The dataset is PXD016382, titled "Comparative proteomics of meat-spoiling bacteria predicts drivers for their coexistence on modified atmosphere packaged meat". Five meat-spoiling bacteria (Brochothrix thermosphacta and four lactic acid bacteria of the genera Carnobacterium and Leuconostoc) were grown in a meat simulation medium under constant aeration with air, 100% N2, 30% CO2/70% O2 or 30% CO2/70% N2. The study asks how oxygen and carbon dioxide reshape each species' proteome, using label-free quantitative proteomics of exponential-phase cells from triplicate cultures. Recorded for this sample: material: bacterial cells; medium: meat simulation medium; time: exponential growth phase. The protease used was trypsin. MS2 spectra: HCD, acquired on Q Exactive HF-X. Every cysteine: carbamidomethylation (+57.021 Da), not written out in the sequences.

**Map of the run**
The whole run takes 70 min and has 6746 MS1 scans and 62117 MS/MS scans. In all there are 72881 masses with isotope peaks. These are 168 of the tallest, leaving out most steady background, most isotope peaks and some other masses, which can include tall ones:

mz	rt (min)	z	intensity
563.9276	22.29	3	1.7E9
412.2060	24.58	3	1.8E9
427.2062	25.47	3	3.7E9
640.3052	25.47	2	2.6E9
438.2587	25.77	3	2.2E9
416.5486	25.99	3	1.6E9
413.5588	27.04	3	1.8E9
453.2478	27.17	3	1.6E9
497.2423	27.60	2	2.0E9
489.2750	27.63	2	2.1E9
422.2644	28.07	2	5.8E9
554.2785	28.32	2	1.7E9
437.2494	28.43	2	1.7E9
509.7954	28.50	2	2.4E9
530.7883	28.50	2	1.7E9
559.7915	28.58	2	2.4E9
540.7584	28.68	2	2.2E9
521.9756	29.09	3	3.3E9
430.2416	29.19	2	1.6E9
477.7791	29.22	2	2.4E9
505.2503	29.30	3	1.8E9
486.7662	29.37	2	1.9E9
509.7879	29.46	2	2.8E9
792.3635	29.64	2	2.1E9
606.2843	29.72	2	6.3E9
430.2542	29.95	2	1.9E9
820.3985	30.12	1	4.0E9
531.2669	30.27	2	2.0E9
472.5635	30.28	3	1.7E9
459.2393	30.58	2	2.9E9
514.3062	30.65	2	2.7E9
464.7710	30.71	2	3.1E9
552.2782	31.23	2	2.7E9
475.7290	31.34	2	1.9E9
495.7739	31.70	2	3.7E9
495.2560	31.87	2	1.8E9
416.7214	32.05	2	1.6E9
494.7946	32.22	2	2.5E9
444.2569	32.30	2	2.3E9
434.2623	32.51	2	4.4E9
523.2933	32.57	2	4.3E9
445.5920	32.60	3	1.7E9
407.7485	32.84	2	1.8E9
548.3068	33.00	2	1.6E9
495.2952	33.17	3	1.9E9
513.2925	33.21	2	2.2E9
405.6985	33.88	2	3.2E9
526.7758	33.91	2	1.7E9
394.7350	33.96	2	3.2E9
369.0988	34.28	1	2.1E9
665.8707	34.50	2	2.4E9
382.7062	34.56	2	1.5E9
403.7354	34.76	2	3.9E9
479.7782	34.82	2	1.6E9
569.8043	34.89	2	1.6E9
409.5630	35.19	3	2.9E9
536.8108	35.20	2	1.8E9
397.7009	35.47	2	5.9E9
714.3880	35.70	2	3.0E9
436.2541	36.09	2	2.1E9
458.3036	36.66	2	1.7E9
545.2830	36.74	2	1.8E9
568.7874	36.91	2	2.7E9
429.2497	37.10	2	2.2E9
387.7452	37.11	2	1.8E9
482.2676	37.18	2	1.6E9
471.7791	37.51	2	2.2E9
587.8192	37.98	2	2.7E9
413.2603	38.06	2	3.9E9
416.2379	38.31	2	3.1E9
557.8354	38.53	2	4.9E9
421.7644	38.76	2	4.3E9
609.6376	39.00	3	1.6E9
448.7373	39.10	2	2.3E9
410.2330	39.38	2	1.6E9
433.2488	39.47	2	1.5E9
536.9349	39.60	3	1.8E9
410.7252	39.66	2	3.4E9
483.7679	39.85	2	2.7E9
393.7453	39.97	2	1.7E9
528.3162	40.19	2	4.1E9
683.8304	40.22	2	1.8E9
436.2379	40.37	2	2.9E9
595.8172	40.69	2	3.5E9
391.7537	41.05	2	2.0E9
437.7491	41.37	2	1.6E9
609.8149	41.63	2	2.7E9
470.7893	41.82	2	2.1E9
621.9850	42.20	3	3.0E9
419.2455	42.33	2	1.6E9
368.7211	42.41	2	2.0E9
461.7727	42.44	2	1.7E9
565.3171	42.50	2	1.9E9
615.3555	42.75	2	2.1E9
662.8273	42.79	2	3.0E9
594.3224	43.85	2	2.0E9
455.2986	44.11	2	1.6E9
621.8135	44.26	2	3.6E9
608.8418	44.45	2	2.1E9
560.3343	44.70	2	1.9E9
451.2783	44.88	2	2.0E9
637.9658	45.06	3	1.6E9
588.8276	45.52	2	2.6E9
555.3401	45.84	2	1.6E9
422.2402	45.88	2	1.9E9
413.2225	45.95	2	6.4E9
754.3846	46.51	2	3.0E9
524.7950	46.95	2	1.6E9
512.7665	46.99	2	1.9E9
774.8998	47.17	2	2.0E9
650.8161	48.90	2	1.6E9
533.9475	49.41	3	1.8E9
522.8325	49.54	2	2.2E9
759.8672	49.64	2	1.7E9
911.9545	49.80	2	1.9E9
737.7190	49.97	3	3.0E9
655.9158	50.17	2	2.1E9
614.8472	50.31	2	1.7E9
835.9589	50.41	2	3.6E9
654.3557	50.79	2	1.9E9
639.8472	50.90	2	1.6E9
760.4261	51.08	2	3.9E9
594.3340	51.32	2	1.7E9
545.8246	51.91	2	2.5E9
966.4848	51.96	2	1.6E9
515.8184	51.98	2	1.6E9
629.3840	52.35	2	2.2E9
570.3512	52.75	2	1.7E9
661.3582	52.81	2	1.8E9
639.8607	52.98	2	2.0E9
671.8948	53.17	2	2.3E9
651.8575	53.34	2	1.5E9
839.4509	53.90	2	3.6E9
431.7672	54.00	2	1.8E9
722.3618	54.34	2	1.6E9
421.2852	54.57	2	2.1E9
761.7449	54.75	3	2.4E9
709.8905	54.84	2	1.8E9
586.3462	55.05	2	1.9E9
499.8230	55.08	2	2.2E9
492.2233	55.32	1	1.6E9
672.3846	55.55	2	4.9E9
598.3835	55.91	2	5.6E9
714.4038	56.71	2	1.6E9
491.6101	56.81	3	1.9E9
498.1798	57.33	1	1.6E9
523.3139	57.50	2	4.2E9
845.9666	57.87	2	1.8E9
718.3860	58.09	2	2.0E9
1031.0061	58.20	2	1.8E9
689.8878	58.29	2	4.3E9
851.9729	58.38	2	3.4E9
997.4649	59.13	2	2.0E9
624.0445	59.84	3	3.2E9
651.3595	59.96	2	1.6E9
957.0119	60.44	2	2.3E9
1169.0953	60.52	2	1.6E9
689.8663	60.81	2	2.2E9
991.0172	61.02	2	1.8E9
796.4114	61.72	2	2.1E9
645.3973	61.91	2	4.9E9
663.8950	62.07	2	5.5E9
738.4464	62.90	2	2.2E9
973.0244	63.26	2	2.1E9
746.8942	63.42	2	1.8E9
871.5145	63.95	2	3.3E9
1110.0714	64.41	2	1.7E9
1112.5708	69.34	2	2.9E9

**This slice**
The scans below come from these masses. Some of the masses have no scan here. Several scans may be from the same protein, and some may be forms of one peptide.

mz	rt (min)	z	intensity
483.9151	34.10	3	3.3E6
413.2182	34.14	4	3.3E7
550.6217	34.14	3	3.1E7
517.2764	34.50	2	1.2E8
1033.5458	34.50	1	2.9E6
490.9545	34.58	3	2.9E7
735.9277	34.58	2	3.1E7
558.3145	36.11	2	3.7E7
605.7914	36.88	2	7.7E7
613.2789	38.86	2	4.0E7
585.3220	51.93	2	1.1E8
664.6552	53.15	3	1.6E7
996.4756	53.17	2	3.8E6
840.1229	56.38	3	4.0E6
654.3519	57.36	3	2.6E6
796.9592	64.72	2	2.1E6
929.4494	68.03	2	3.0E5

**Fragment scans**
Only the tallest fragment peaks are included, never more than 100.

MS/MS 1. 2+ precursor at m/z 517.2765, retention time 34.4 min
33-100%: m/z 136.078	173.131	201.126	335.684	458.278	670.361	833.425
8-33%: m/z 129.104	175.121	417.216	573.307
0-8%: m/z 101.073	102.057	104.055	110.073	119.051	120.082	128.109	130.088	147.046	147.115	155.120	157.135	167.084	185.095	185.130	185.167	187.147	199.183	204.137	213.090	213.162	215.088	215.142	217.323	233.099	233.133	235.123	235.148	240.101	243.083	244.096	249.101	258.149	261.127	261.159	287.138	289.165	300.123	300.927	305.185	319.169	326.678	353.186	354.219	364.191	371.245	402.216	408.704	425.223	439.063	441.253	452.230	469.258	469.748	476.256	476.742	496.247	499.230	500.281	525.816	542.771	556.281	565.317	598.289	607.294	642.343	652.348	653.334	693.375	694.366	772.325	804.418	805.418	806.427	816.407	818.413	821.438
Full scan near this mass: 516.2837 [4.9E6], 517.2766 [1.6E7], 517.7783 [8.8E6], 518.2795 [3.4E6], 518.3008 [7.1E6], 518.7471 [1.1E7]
Leading candidate: TVYPDSPVR, probability 0.99
Protein: Transcriptional regulator (CKN69_13060, A0A4R9CGL8)
Peak labels: 175.121 (y1) | 371.245 (y3) | 458.278 (y4) | 573.307 (y5) | 670.361 (y6) | 335.684 (y6++) | 833.425 (y7) | 417.216 (y7++) | 201.126 (b2) | 364.191 (b3) | 354.219 (y3-NH3) | 441.253 (y4-NH3) | 556.281 (y5-NH3) | 652.348 (y6-H2O) | 653.334 (y6-NH3) | 326.678 (y6-H2O++) | 816.407 (y7-NH3) | 408.704 (y7-NH3++) | 173.131 (a2) | 167.084 (internal SP-H2O) | 185.095 (internal SP) | 213.090 (internal PD) | 233.133 (internal YP-CO) | 261.127 (internal YP) | 300.123 (internal PDS) | 496.247 (internal PDSPV) | 136.078 (imm. Y)
Probably mixed in: IVQQIYGGR, 2+, precursor 517.30. Ions: 213.162 (b2) | 289.165 (y3) | 452.230 (y4) | 565.317 (y5) | 693.375 (y6) | 821.438 (y7)

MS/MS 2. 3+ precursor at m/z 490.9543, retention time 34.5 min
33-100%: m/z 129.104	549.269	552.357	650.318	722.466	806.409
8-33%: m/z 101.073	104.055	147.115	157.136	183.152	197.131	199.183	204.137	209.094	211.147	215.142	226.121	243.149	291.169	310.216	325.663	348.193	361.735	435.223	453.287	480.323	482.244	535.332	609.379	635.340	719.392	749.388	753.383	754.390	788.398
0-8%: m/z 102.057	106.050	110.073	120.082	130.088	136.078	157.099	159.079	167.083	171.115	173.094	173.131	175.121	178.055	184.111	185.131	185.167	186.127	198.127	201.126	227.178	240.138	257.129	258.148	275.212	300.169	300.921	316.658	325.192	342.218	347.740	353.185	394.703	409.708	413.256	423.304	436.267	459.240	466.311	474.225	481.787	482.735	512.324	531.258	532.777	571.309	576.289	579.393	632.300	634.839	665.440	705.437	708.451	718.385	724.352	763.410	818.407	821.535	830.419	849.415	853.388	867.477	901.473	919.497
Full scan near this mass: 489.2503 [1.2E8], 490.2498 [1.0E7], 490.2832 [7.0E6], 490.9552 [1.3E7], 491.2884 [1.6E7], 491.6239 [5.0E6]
Leading candidate: NKPIVIGVTGGSGSGK, probability 0.99
Protein: Uridine kinase (udk, A0AAW8RC54)
Peak labels: 147.115 (y1) | 204.137 (y2) | 291.169 (y3) | 348.193 (y4) | 435.223 (y5) | 549.269 (y7) | 650.318 (y8) | 325.663 (y8++) | 749.388 (y9) | 806.409 (y10) | 919.497 (y11) | 243.149 (b2) | 453.287 (b4) | 552.357 (b5) | 665.440 (b6) | 722.466 (b7) | 361.735 (b7++) | 821.535 (b8) | 129.104 (y1-H2O) | 130.088 (y1-NH3) | 186.127 (y2-H2O) | 531.258 (y7-H2O) | 316.658 (y8-H2O++) | 788.398 (y10-H2O) | 394.703 (y10-H2O++) | 226.121 (b2-NH3) | 535.332 (b5-NH3) | 705.437 (b7-NH3) | 157.099 (internal GV) | 159.079 (internal TG) | 171.115 (internal IG) | 173.131 (internal VT-CO) | 183.152 (internal PI-CO) | 201.126 (internal VT) | 211.147 (internal PI) | 240.138 (internal GVT-H2O) | 258.148 (internal GVT) | 310.216 (internal PIV) | 423.304 (internal PIVI) | 480.323 (internal PIVIG) | 579.393 (internal PIVIGV)

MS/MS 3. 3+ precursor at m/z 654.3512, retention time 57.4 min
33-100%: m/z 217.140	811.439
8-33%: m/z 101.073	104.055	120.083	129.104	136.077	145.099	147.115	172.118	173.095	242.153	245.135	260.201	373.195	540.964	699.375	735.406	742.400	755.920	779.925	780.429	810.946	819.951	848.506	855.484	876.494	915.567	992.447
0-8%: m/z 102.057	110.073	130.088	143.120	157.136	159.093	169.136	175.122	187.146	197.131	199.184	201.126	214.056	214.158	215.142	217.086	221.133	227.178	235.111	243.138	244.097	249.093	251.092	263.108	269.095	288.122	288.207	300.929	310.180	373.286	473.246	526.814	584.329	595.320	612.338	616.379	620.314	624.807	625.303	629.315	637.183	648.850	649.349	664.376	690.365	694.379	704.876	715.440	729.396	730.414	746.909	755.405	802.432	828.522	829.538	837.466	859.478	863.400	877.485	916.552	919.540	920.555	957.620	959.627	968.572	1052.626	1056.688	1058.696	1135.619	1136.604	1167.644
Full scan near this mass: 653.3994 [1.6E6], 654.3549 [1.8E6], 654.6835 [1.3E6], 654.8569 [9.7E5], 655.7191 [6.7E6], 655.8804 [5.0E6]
Leading candidate: FSGHSILLLEQDFYYK with an M+1 precursor, probability 0.90
Protein: Uridine kinase (udk, A0AAW8RC54)
Peak labels: 147.115 (y1) | 310.180 (y2) | 473.246 (y3) | 620.314 (y4) | 863.400 (y6) | 992.447 (y7) | 235.111 (b2) | 629.315 (b6) | 742.400 (b7) | 855.484 (b8) | 968.572 (b9) | 129.104 (y1-H2O) | 130.088 (y1-NH3) | 837.466 (b8-H2O) | 101.073 (imm. Q) | 102.057 (imm. E) | 110.073 (imm. H) | 120.083 (imm. F) | 136.077 (imm. Y)

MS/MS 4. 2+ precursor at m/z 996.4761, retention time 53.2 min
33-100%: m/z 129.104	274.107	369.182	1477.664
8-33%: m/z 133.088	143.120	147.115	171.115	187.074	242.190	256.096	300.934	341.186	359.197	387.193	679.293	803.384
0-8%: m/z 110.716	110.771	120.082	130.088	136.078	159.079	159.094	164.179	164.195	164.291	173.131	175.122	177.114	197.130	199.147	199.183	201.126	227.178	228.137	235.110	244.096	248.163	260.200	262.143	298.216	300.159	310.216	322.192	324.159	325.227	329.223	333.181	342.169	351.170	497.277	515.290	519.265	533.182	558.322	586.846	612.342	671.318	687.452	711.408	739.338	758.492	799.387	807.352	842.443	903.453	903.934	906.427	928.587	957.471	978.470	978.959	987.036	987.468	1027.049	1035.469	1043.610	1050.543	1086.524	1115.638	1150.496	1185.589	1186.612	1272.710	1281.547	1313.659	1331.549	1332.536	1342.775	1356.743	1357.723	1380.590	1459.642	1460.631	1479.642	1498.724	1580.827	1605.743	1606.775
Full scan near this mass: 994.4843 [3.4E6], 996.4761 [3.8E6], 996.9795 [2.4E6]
Leading candidate: GESLKPVMDEVQCWADK, probability 0.99
Protein: Transcriptional regulator (CKN69_13060, A0A4R9CGL8)
Peak labels: 147.115 (y1) | 262.143 (y2) | 333.181 (y3) | 519.265 (y4) | 679.293 (y5) | 807.352 (y6) | 906.427 (y7) | 1035.469 (y8) | 1150.496 (y9) | 1281.547 (y10) | 1380.590 (y11) | 1477.664 (y12) | 739.338 (y12++) | 1605.743 (y13) | 803.384 (y13++) | 903.453 (y15++) | 187.074 (b2) | 274.107 (b3) | 387.193 (b4) | 515.290 (b5) | 612.342 (b6) | 711.408 (b7) | 842.443 (b8) | 957.471 (b9) | 1086.524 (b10) | 1185.589 (b11) | 1313.659 (b12) | 129.104 (y1-H2O) | 130.088 (y1-NH3) | 1459.642 (y12-H2O) | 1460.631 (y12-NH3) | 256.096 (b3-H2O) | 369.182 (b4-H2O) | 497.277 (b5-H2O) | 159.079 (a2) | 359.197 (a4) | 987.468 (parent-H2O++) | 173.131 (internal SL-CO) | 197.130 (internal PV) | 201.126 (internal SL) | 228.137 (internal VQ) | 242.190 (internal LK) | 325.227 (internal KPV) | 329.223 (internal SLK) | 671.318 (internal PVMDEV) | 159.094 (imm. W)

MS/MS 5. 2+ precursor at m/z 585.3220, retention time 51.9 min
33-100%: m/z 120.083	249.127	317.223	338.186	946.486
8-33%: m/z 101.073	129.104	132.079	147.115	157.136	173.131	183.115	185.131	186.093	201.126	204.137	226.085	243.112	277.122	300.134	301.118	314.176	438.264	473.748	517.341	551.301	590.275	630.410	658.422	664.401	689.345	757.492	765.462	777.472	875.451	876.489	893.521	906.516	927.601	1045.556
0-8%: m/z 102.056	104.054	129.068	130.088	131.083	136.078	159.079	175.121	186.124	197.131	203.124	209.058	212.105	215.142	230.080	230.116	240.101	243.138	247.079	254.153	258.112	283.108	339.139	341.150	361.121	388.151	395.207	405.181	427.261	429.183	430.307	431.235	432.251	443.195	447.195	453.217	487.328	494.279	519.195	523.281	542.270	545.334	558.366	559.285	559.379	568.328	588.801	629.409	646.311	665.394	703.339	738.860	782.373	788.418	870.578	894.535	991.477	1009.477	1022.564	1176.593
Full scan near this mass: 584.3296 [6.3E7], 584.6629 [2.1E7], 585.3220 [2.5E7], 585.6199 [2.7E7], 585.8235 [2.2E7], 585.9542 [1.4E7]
Leading candidate: FEQTFSILGK, probability 0.99
Protein: Transcriptional regulator (CKN69_13060, A0A4R9CGL8)
Peak labels: 147.115 (y1) | 204.137 (y2) | 317.223 (y3) | 430.307 (y4) | 517.341 (y5) | 765.462 (y7) | 893.521 (y8) | 1022.564 (y9) | 277.122 (b2) | 405.181 (b3) | 129.104 (y1-H2O) | 130.088 (y1-NH3) | 186.124 (y2-H2O) | 876.489 (y8-NH3) | 388.151 (b3-NH3) | 249.127 (a2) | 101.073 (imm. Q) | 102.056 (imm. E) | 120.083 (imm. F)

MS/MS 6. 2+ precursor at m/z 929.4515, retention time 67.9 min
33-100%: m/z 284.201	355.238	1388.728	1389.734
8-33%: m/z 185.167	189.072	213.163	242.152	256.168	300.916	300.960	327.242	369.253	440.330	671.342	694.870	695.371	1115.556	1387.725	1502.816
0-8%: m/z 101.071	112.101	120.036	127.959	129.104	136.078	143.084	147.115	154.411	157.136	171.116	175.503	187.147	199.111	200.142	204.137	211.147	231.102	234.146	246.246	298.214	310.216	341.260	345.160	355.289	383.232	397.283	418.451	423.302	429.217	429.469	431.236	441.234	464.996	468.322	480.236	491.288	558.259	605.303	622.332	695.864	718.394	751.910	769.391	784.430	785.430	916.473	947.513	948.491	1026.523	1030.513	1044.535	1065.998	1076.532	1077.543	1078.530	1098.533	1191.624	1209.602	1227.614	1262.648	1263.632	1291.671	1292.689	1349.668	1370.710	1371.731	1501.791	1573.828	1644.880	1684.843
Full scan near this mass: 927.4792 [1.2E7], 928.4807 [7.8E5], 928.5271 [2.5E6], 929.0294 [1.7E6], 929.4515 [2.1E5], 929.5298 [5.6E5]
Leading candidate: no reliable match

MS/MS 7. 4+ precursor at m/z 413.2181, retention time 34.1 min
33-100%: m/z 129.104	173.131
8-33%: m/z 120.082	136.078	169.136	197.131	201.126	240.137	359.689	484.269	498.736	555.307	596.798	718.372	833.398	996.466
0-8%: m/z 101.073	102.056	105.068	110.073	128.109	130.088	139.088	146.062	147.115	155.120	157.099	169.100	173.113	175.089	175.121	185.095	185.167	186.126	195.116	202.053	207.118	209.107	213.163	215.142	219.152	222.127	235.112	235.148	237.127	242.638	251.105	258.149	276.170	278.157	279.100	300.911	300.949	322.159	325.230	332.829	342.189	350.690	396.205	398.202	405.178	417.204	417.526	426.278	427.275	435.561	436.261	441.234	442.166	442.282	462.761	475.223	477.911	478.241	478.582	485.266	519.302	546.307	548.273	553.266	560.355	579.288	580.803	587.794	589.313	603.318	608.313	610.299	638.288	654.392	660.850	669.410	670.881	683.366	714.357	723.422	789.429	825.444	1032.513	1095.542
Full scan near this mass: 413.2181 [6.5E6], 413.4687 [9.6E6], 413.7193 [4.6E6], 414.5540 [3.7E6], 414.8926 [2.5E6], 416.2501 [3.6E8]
Leading candidate: SIEKPVYDYAAHTR, probability 0.99
Protein: Uridine kinase (udk, A0AAW8RC54)
Peak labels: 175.121 (y1) | 276.170 (y2) | 207.118 (y3++) | 484.269 (y4) | 242.638 (y4++) | 555.307 (y5) | 278.157 (y5++) | 718.372 (y6) | 359.689 (y6++) | 833.398 (y7) | 417.204 (y7++) | 996.466 (y8) | 498.736 (y8++) | 332.829 (y8+++) | 596.798 (y10++) | 398.202 (y10+++) | 660.850 (y11++) | 201.126 (b2) | 654.392 (b6) | 1095.542 (b9) | 548.273 (b9++) | 396.205 (y3-NH3) | 587.794 (y10-H2O++) | 441.234 (b4-NH3) | 173.131 (a2) | 169.136 (internal PV-CO) | 197.131 (internal PV) | 209.107 (internal AH) | 235.112 (internal YA) | 240.137 (internal EK-H2O) | 251.105 (internal YD-CO) | 258.149 (internal EK) | 279.100 (internal YD) | 325.230 (internal KPV) | 442.166 (internal YDY) | 475.223 (internal PVYD) | 638.288 (internal PVYDY) | 102.056 (imm. E) | 110.073 (imm. H) | 136.078 (imm. Y)

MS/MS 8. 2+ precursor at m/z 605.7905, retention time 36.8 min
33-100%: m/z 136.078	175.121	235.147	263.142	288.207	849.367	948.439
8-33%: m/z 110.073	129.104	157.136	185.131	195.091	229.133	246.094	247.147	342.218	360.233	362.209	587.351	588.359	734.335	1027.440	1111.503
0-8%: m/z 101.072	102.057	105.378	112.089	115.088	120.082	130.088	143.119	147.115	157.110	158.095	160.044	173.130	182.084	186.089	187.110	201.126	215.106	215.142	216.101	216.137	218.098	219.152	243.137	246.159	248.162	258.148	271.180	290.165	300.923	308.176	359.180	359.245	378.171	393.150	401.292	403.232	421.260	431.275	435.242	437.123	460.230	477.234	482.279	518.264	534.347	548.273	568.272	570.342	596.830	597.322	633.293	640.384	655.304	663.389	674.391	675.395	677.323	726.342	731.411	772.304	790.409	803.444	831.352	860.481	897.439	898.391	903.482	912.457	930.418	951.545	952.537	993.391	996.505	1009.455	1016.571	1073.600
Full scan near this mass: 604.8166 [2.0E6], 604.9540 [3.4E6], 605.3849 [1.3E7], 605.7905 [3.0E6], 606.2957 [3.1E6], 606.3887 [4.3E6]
Leading candidate: VYVDTDDDIR, probability 0.99
Protein: Uridine kinase (udk, A0AAW8RC54)
Peak labels: 175.121 (y1) | 288.207 (y2) | 403.232 (y3) | 518.264 (y4) | 633.293 (y5) | 734.335 (y6) | 849.367 (y7) | 948.439 (y8) | 1111.503 (y9) | 263.142 (b2) | 362.209 (b3) | 477.234 (b4) | 157.110 (y1-H2O) | 158.095 (y1-NH3) | 271.180 (y2-NH3) | 831.352 (y7-H2O) | 930.418 (y8-H2O) | 235.147 (a2) | 187.110 (internal VD-CO) | 215.106 (internal VD) | 378.171 (internal YVD) | 112.089 (imm. R-NH3) | 136.078 (imm. Y)
Probably mixed in: ALEGDASYEEK, 2+, precursor 606.28. Ions: 147.115 (y1) | 185.131 (b2) | 568.272 (y4) | 655.304 (y5) | 726.342 (y6) | 898.391 (y8) | 1027.440 (y9)

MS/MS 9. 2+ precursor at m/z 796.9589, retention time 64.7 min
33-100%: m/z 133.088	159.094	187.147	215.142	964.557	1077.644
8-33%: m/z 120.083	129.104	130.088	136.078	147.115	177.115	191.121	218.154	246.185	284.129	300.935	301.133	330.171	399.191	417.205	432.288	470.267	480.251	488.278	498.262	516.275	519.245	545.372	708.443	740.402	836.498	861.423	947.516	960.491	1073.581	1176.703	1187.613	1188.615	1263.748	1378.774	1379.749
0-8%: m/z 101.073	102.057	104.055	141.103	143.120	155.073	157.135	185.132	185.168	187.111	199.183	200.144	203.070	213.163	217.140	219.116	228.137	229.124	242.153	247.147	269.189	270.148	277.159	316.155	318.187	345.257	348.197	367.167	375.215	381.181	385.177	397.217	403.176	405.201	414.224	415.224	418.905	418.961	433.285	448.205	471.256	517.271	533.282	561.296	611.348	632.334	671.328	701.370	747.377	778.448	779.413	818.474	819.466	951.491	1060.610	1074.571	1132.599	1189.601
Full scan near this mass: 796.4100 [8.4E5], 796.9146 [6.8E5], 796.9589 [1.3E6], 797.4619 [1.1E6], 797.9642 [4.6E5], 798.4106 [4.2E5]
Leading candidate: TLDSVIQQYLSVVK, probability 0.99
Protein: Uridine kinase (udk, A0AAW8RC54)
Peak labels: 147.115 (y1) | 246.185 (y2) | 345.257 (y3) | 432.288 (y4) | 545.372 (y5) | 708.443 (y6) | 836.498 (y7) | 964.557 (y8) | 1077.644 (y9) | 1176.703 (y10) | 1263.748 (y11) | 1378.774 (y12) | 215.142 (b2) | 330.171 (b3) | 417.205 (b4) | 516.275 (b5) | 129.104 (y1-H2O) | 130.088 (y1-NH3) | 819.466 (y7-NH3) | 1060.610 (y9-NH3) | 399.191 (b4-H2O) | 498.262 (b5-H2O) | 611.348 (b6-H2O) | 187.147 (a2) | 488.278 (a5) | 185.168 (internal VI-CO) | 187.111 (internal SV) | 203.070 (internal DS) | 213.163 (internal VI) | 229.124 (internal LD) | 242.153 (internal IQ) | 277.159 (internal YL) | 316.155 (internal LDS) | 415.224 (internal LDSV) | 533.282 (internal IQQY) | 101.073 (imm. Q) | 136.078 (imm. Y)

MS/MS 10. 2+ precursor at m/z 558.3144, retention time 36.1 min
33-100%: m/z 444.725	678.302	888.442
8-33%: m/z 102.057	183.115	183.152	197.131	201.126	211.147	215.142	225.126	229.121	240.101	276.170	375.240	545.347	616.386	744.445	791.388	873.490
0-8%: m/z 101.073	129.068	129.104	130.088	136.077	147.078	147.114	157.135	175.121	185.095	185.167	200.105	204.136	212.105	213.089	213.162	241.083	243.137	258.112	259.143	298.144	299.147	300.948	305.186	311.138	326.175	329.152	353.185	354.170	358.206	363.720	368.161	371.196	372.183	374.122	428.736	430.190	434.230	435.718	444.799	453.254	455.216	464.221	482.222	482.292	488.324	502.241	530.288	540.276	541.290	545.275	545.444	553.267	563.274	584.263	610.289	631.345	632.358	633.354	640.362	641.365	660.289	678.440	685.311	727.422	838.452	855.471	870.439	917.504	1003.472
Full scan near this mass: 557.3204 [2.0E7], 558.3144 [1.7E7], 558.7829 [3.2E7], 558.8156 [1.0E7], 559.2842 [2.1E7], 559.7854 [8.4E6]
Leading candidate: ELEQAGIVTR, probability 0.99
Protein: Transcriptional regulator (CKN69_13060, A0A4R9CGL8)
Peak labels: 175.121 (y1) | 276.170 (y2) | 375.240 (y3) | 488.324 (y4) | 545.347 (y5) | 616.386 (y6) | 744.445 (y7) | 873.490 (y8) | 243.137 (b2) | 372.183 (b3) | 259.143 (y2-NH3) | 727.422 (y7-NH3) | 363.720 (y7-H2O++) | 855.471 (y8-H2O) | 428.736 (y8-NH3++) | 225.126 (b2-H2O) | 354.170 (b3-H2O) | 553.267 (b5-H2O) | 610.289 (b6-H2O) | 102.057 (a1) | 215.142 (a2) | 311.138 (internal EQA-H2O) | 329.152 (internal EQA) | 353.185 (internal LEQ-H2O) | 371.196 (internal LEQ) | 101.073 (imm. Q)
Probably mixed in: LDPIDEETGK, 2+, precursor 558.78. Ions: 147.114 (y1) | 204.136 (y2) | 229.121 (b2) | 305.186 (y3) | 326.175 (b3) | 434.230 (y4) | 563.274 (y5) | 678.302 (y6) | 791.388 (y7) | 888.442 (y8) | 1003.472 (y9)

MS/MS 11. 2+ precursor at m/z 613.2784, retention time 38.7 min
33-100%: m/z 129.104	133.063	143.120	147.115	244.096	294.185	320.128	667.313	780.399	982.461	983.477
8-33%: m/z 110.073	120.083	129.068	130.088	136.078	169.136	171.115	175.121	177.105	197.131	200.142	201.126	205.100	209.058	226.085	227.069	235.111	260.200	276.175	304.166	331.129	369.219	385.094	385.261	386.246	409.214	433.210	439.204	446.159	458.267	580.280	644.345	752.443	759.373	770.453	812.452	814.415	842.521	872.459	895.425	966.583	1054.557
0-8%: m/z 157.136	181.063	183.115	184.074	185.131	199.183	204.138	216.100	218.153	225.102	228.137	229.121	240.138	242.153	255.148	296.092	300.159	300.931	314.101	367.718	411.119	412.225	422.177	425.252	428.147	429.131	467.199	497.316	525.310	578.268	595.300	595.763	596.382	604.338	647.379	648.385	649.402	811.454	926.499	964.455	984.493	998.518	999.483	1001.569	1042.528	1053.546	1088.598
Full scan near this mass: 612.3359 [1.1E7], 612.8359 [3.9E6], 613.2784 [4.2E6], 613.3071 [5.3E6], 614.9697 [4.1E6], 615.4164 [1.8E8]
Leading candidate: DQSDLSFEER, probability 0.99
Protein: Uridine kinase (udk, A0AAW8RC54)
Peak labels: 175.121 (y1) | 304.166 (y2) | 433.210 (y3) | 580.280 (y4) | 667.313 (y5) | 780.399 (y6) | 895.425 (y7) | 982.461 (y8) | 244.096 (b2) | 331.129 (b3) | 446.159 (b4) | 964.455 (y8-H2O) | 226.085 (b2-H2O) | 227.069 (b2-NH3) | 314.101 (b3-NH3) | 428.147 (b4-H2O) | 429.131 (b4-NH3) | 216.100 (a2) | 120.083 (imm. F)

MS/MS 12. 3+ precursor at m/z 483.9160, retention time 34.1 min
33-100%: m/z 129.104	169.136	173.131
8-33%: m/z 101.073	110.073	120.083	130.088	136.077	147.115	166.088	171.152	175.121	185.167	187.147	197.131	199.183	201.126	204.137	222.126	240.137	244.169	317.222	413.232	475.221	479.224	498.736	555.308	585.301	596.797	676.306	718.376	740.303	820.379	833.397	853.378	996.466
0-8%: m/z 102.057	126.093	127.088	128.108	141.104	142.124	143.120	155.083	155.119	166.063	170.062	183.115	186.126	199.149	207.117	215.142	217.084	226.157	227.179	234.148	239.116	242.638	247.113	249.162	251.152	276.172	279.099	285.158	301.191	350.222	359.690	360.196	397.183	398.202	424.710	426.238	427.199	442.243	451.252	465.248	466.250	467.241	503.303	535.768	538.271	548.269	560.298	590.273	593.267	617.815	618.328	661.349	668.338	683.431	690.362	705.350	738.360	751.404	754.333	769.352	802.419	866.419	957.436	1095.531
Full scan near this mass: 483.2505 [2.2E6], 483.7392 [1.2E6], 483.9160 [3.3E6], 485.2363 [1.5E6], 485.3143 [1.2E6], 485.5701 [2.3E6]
Compared with scan 7, this peptide measures about 200.12 Da lighter. Shared peaks include that scan's y5, y6, y6++, y7, y8, y8++, y10++ and y10+++.
Leading candidate: EKPVYDYAAHTR, probability 0.99
Protein: Uridine kinase (udk, A0AAW8RC54)
Peak labels: 175.121 (y1) | 276.172 (y2) | 413.232 (y3) | 207.117 (y3++) | 242.638 (y4++) | 555.308 (y5) | 718.376 (y6) | 359.690 (y6++) | 833.397 (y7) | 996.466 (y8) | 498.736 (y8++) | 1095.531 (y9) | 548.269 (y9++) | 596.797 (y10++) | 398.202 (y10+++) | 466.250 (y4-H2O) | 467.241 (y4-NH3) | 538.271 (y5-NH3) | 240.137 (b2-H2O) | 475.221 (b8-NH3++) | 102.057 (a1) | 360.196 (internal PVY) | 110.073 (imm. H) | 136.077 (imm. Y)

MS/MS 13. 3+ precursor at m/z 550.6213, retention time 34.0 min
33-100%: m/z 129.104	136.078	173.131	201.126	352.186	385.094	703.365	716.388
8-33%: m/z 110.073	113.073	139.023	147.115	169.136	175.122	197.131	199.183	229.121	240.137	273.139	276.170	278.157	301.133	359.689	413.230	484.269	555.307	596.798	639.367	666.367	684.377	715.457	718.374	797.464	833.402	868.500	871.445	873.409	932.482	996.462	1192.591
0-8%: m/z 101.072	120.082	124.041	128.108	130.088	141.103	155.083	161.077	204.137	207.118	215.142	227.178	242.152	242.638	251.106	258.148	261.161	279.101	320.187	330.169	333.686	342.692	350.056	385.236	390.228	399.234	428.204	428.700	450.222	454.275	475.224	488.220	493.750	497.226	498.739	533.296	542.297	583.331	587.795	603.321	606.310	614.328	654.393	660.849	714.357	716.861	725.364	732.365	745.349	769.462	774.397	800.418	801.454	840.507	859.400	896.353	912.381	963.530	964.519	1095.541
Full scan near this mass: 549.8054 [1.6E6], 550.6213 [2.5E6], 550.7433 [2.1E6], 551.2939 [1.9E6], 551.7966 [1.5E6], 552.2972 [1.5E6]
The same neutral mass as scan 7, in a different charge state and at about the same time. Recurring here: scan 7's y5++, y6, y6++, y7, y8, y8++, y10++ and y11++.
Leading candidate: SIEKPVYDYAAHTR, probability 0.99
Protein: Uridine kinase (udk, A0AAW8RC54)
Peak labels: 175.122 (y1) | 276.170 (y2) | 413.230 (y3) | 207.118 (y3++) | 484.269 (y4) | 242.638 (y4++) | 555.307 (y5) | 278.157 (y5++) | 718.374 (y6) | 359.689 (y6++) | 833.402 (y7) | 996.462 (y8) | 498.739 (y8++) | 1192.591 (y10) | 596.798 (y10++) | 660.849 (y11++) | 725.364 (y12++) | 201.126 (b2) | 330.169 (b3) | 654.393 (b6) | 932.482 (b8) | 1095.541 (b9) | 587.795 (y10-H2O++) | 716.861 (y12-NH3++) | 800.418 (b7-NH3) | 173.131 (a2) | 454.275 (internal EKPV) | 475.224 (internal PVYD) | 110.073 (imm. H) | 136.078 (imm. Y)

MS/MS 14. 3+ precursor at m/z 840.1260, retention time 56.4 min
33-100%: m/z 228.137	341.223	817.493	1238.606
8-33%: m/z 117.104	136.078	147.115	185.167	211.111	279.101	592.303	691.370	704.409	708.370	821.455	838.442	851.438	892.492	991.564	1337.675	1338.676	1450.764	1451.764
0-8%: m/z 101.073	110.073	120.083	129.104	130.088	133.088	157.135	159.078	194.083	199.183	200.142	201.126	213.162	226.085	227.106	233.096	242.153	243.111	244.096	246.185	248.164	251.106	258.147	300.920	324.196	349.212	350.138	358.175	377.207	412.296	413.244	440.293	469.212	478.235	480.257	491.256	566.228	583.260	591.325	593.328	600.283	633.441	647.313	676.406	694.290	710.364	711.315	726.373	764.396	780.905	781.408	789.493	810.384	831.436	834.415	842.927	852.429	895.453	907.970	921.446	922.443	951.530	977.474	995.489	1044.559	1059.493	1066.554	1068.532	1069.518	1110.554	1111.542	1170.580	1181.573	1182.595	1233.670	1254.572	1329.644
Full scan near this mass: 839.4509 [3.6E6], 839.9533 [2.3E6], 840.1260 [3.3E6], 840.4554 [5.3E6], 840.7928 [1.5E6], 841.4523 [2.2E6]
Leading candidate: KYADLIIPEGGQNQVAIDLMTTK, probability 0.98
Protein: Uridine kinase (udk, A0AAW8RC54)
Peak labels: 147.115 (y1) | 248.164 (y2) | 349.212 (y3) | 480.257 (y4) | 708.370 (y6) | 821.455 (y7) | 892.492 (y8) | 991.564 (y9) | 1233.670 (y11) | 851.438 (y16++) | 907.970 (y17++) | 478.235 (b4) | 591.325 (b5) | 704.409 (b6) | 817.493 (b7) | 764.396 (b14++) | 129.104 (y1-H2O) | 130.088 (y1-NH3) | 842.927 (y16-NH3++) | 691.370 (b13-H2O++) | 789.493 (a7) | 226.085 (internal EGG-H2O) | 243.111 (internal GGQ) | 244.096 (internal EGG) | 350.138 (internal YAD) | 413.244 (internal ADLI) | 469.212 (internal PEGGQ) | 101.073 (imm. Q) | 136.078 (imm. Y)
Probably mixed in: VQLVGDDLFVTNTEK, 2+, precursor 839.45. Ions: 228.137 (b2) | 341.223 (b3) | 377.207 (y3) | 440.293 (b4) | 491.256 (y4) | 592.303 (y5) | 838.442 (y7) | 951.530 (y8) | 1066.554 (y9) | 1238.606 (y11) | 1337.675 (y12) | 1450.764 (y13)

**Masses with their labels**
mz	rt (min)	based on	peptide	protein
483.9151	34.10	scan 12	EKPVYDYAAHTR	udk
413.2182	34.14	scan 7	SIEKPVYDYAAHTR	udk
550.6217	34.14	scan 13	SIEKPVYDYAAHTR	udk
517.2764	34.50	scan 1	TVYPDSPVR	Transcriptional regulator (A0A4R9CGL8)
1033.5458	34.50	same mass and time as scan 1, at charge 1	TVYPDSPVR	Transcriptional regulator (A0A4R9CGL8)
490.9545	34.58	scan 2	NKPIVIGVTGGSGSGK	udk
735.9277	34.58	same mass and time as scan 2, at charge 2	NKPIVIGVTGGSGSGK	udk
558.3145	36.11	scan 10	ELEQAGIVTR	Transcriptional regulator (A0A4R9CGL8)
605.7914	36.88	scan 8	VYVDTDDDIR	udk
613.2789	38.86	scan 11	DQSDLSFEER	udk
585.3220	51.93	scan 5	FEQTFSILGK	Transcriptional regulator (A0A4R9CGL8)
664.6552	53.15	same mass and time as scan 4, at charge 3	GESLKPVMDEVQCWADK	Transcriptional regulator (A0A4R9CGL8)
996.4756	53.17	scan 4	GESLKPVMDEVQCWADK	Transcriptional regulator (A0A4R9CGL8)
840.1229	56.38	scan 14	KYADLIIPEGGQNQVAIDLMTTK	udk
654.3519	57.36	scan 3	FSGHSILLLEQDFYYK with an M+1 precursor	udk
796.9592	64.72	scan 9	TLDSVIQQYLSVVK	udk
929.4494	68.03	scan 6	unknown	-

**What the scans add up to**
- Scans 1, 4, 5 and 10: 4 peptides of Transcriptional regulator (CKN69_13060, A0A4R9CGL8). These scans cover residues 15-24, 62-80 and 89-105 of its 117 residues.
- Scans 2, 3, 7, 8, 9, 11, 12, 13 and 14: 8 peptides of Uridine kinase (udk, A0AAW8RC54). These scans cover residues 4-19, 30-55, 83-96, 130-139, 154-167 and 179-201 of its 209 residues.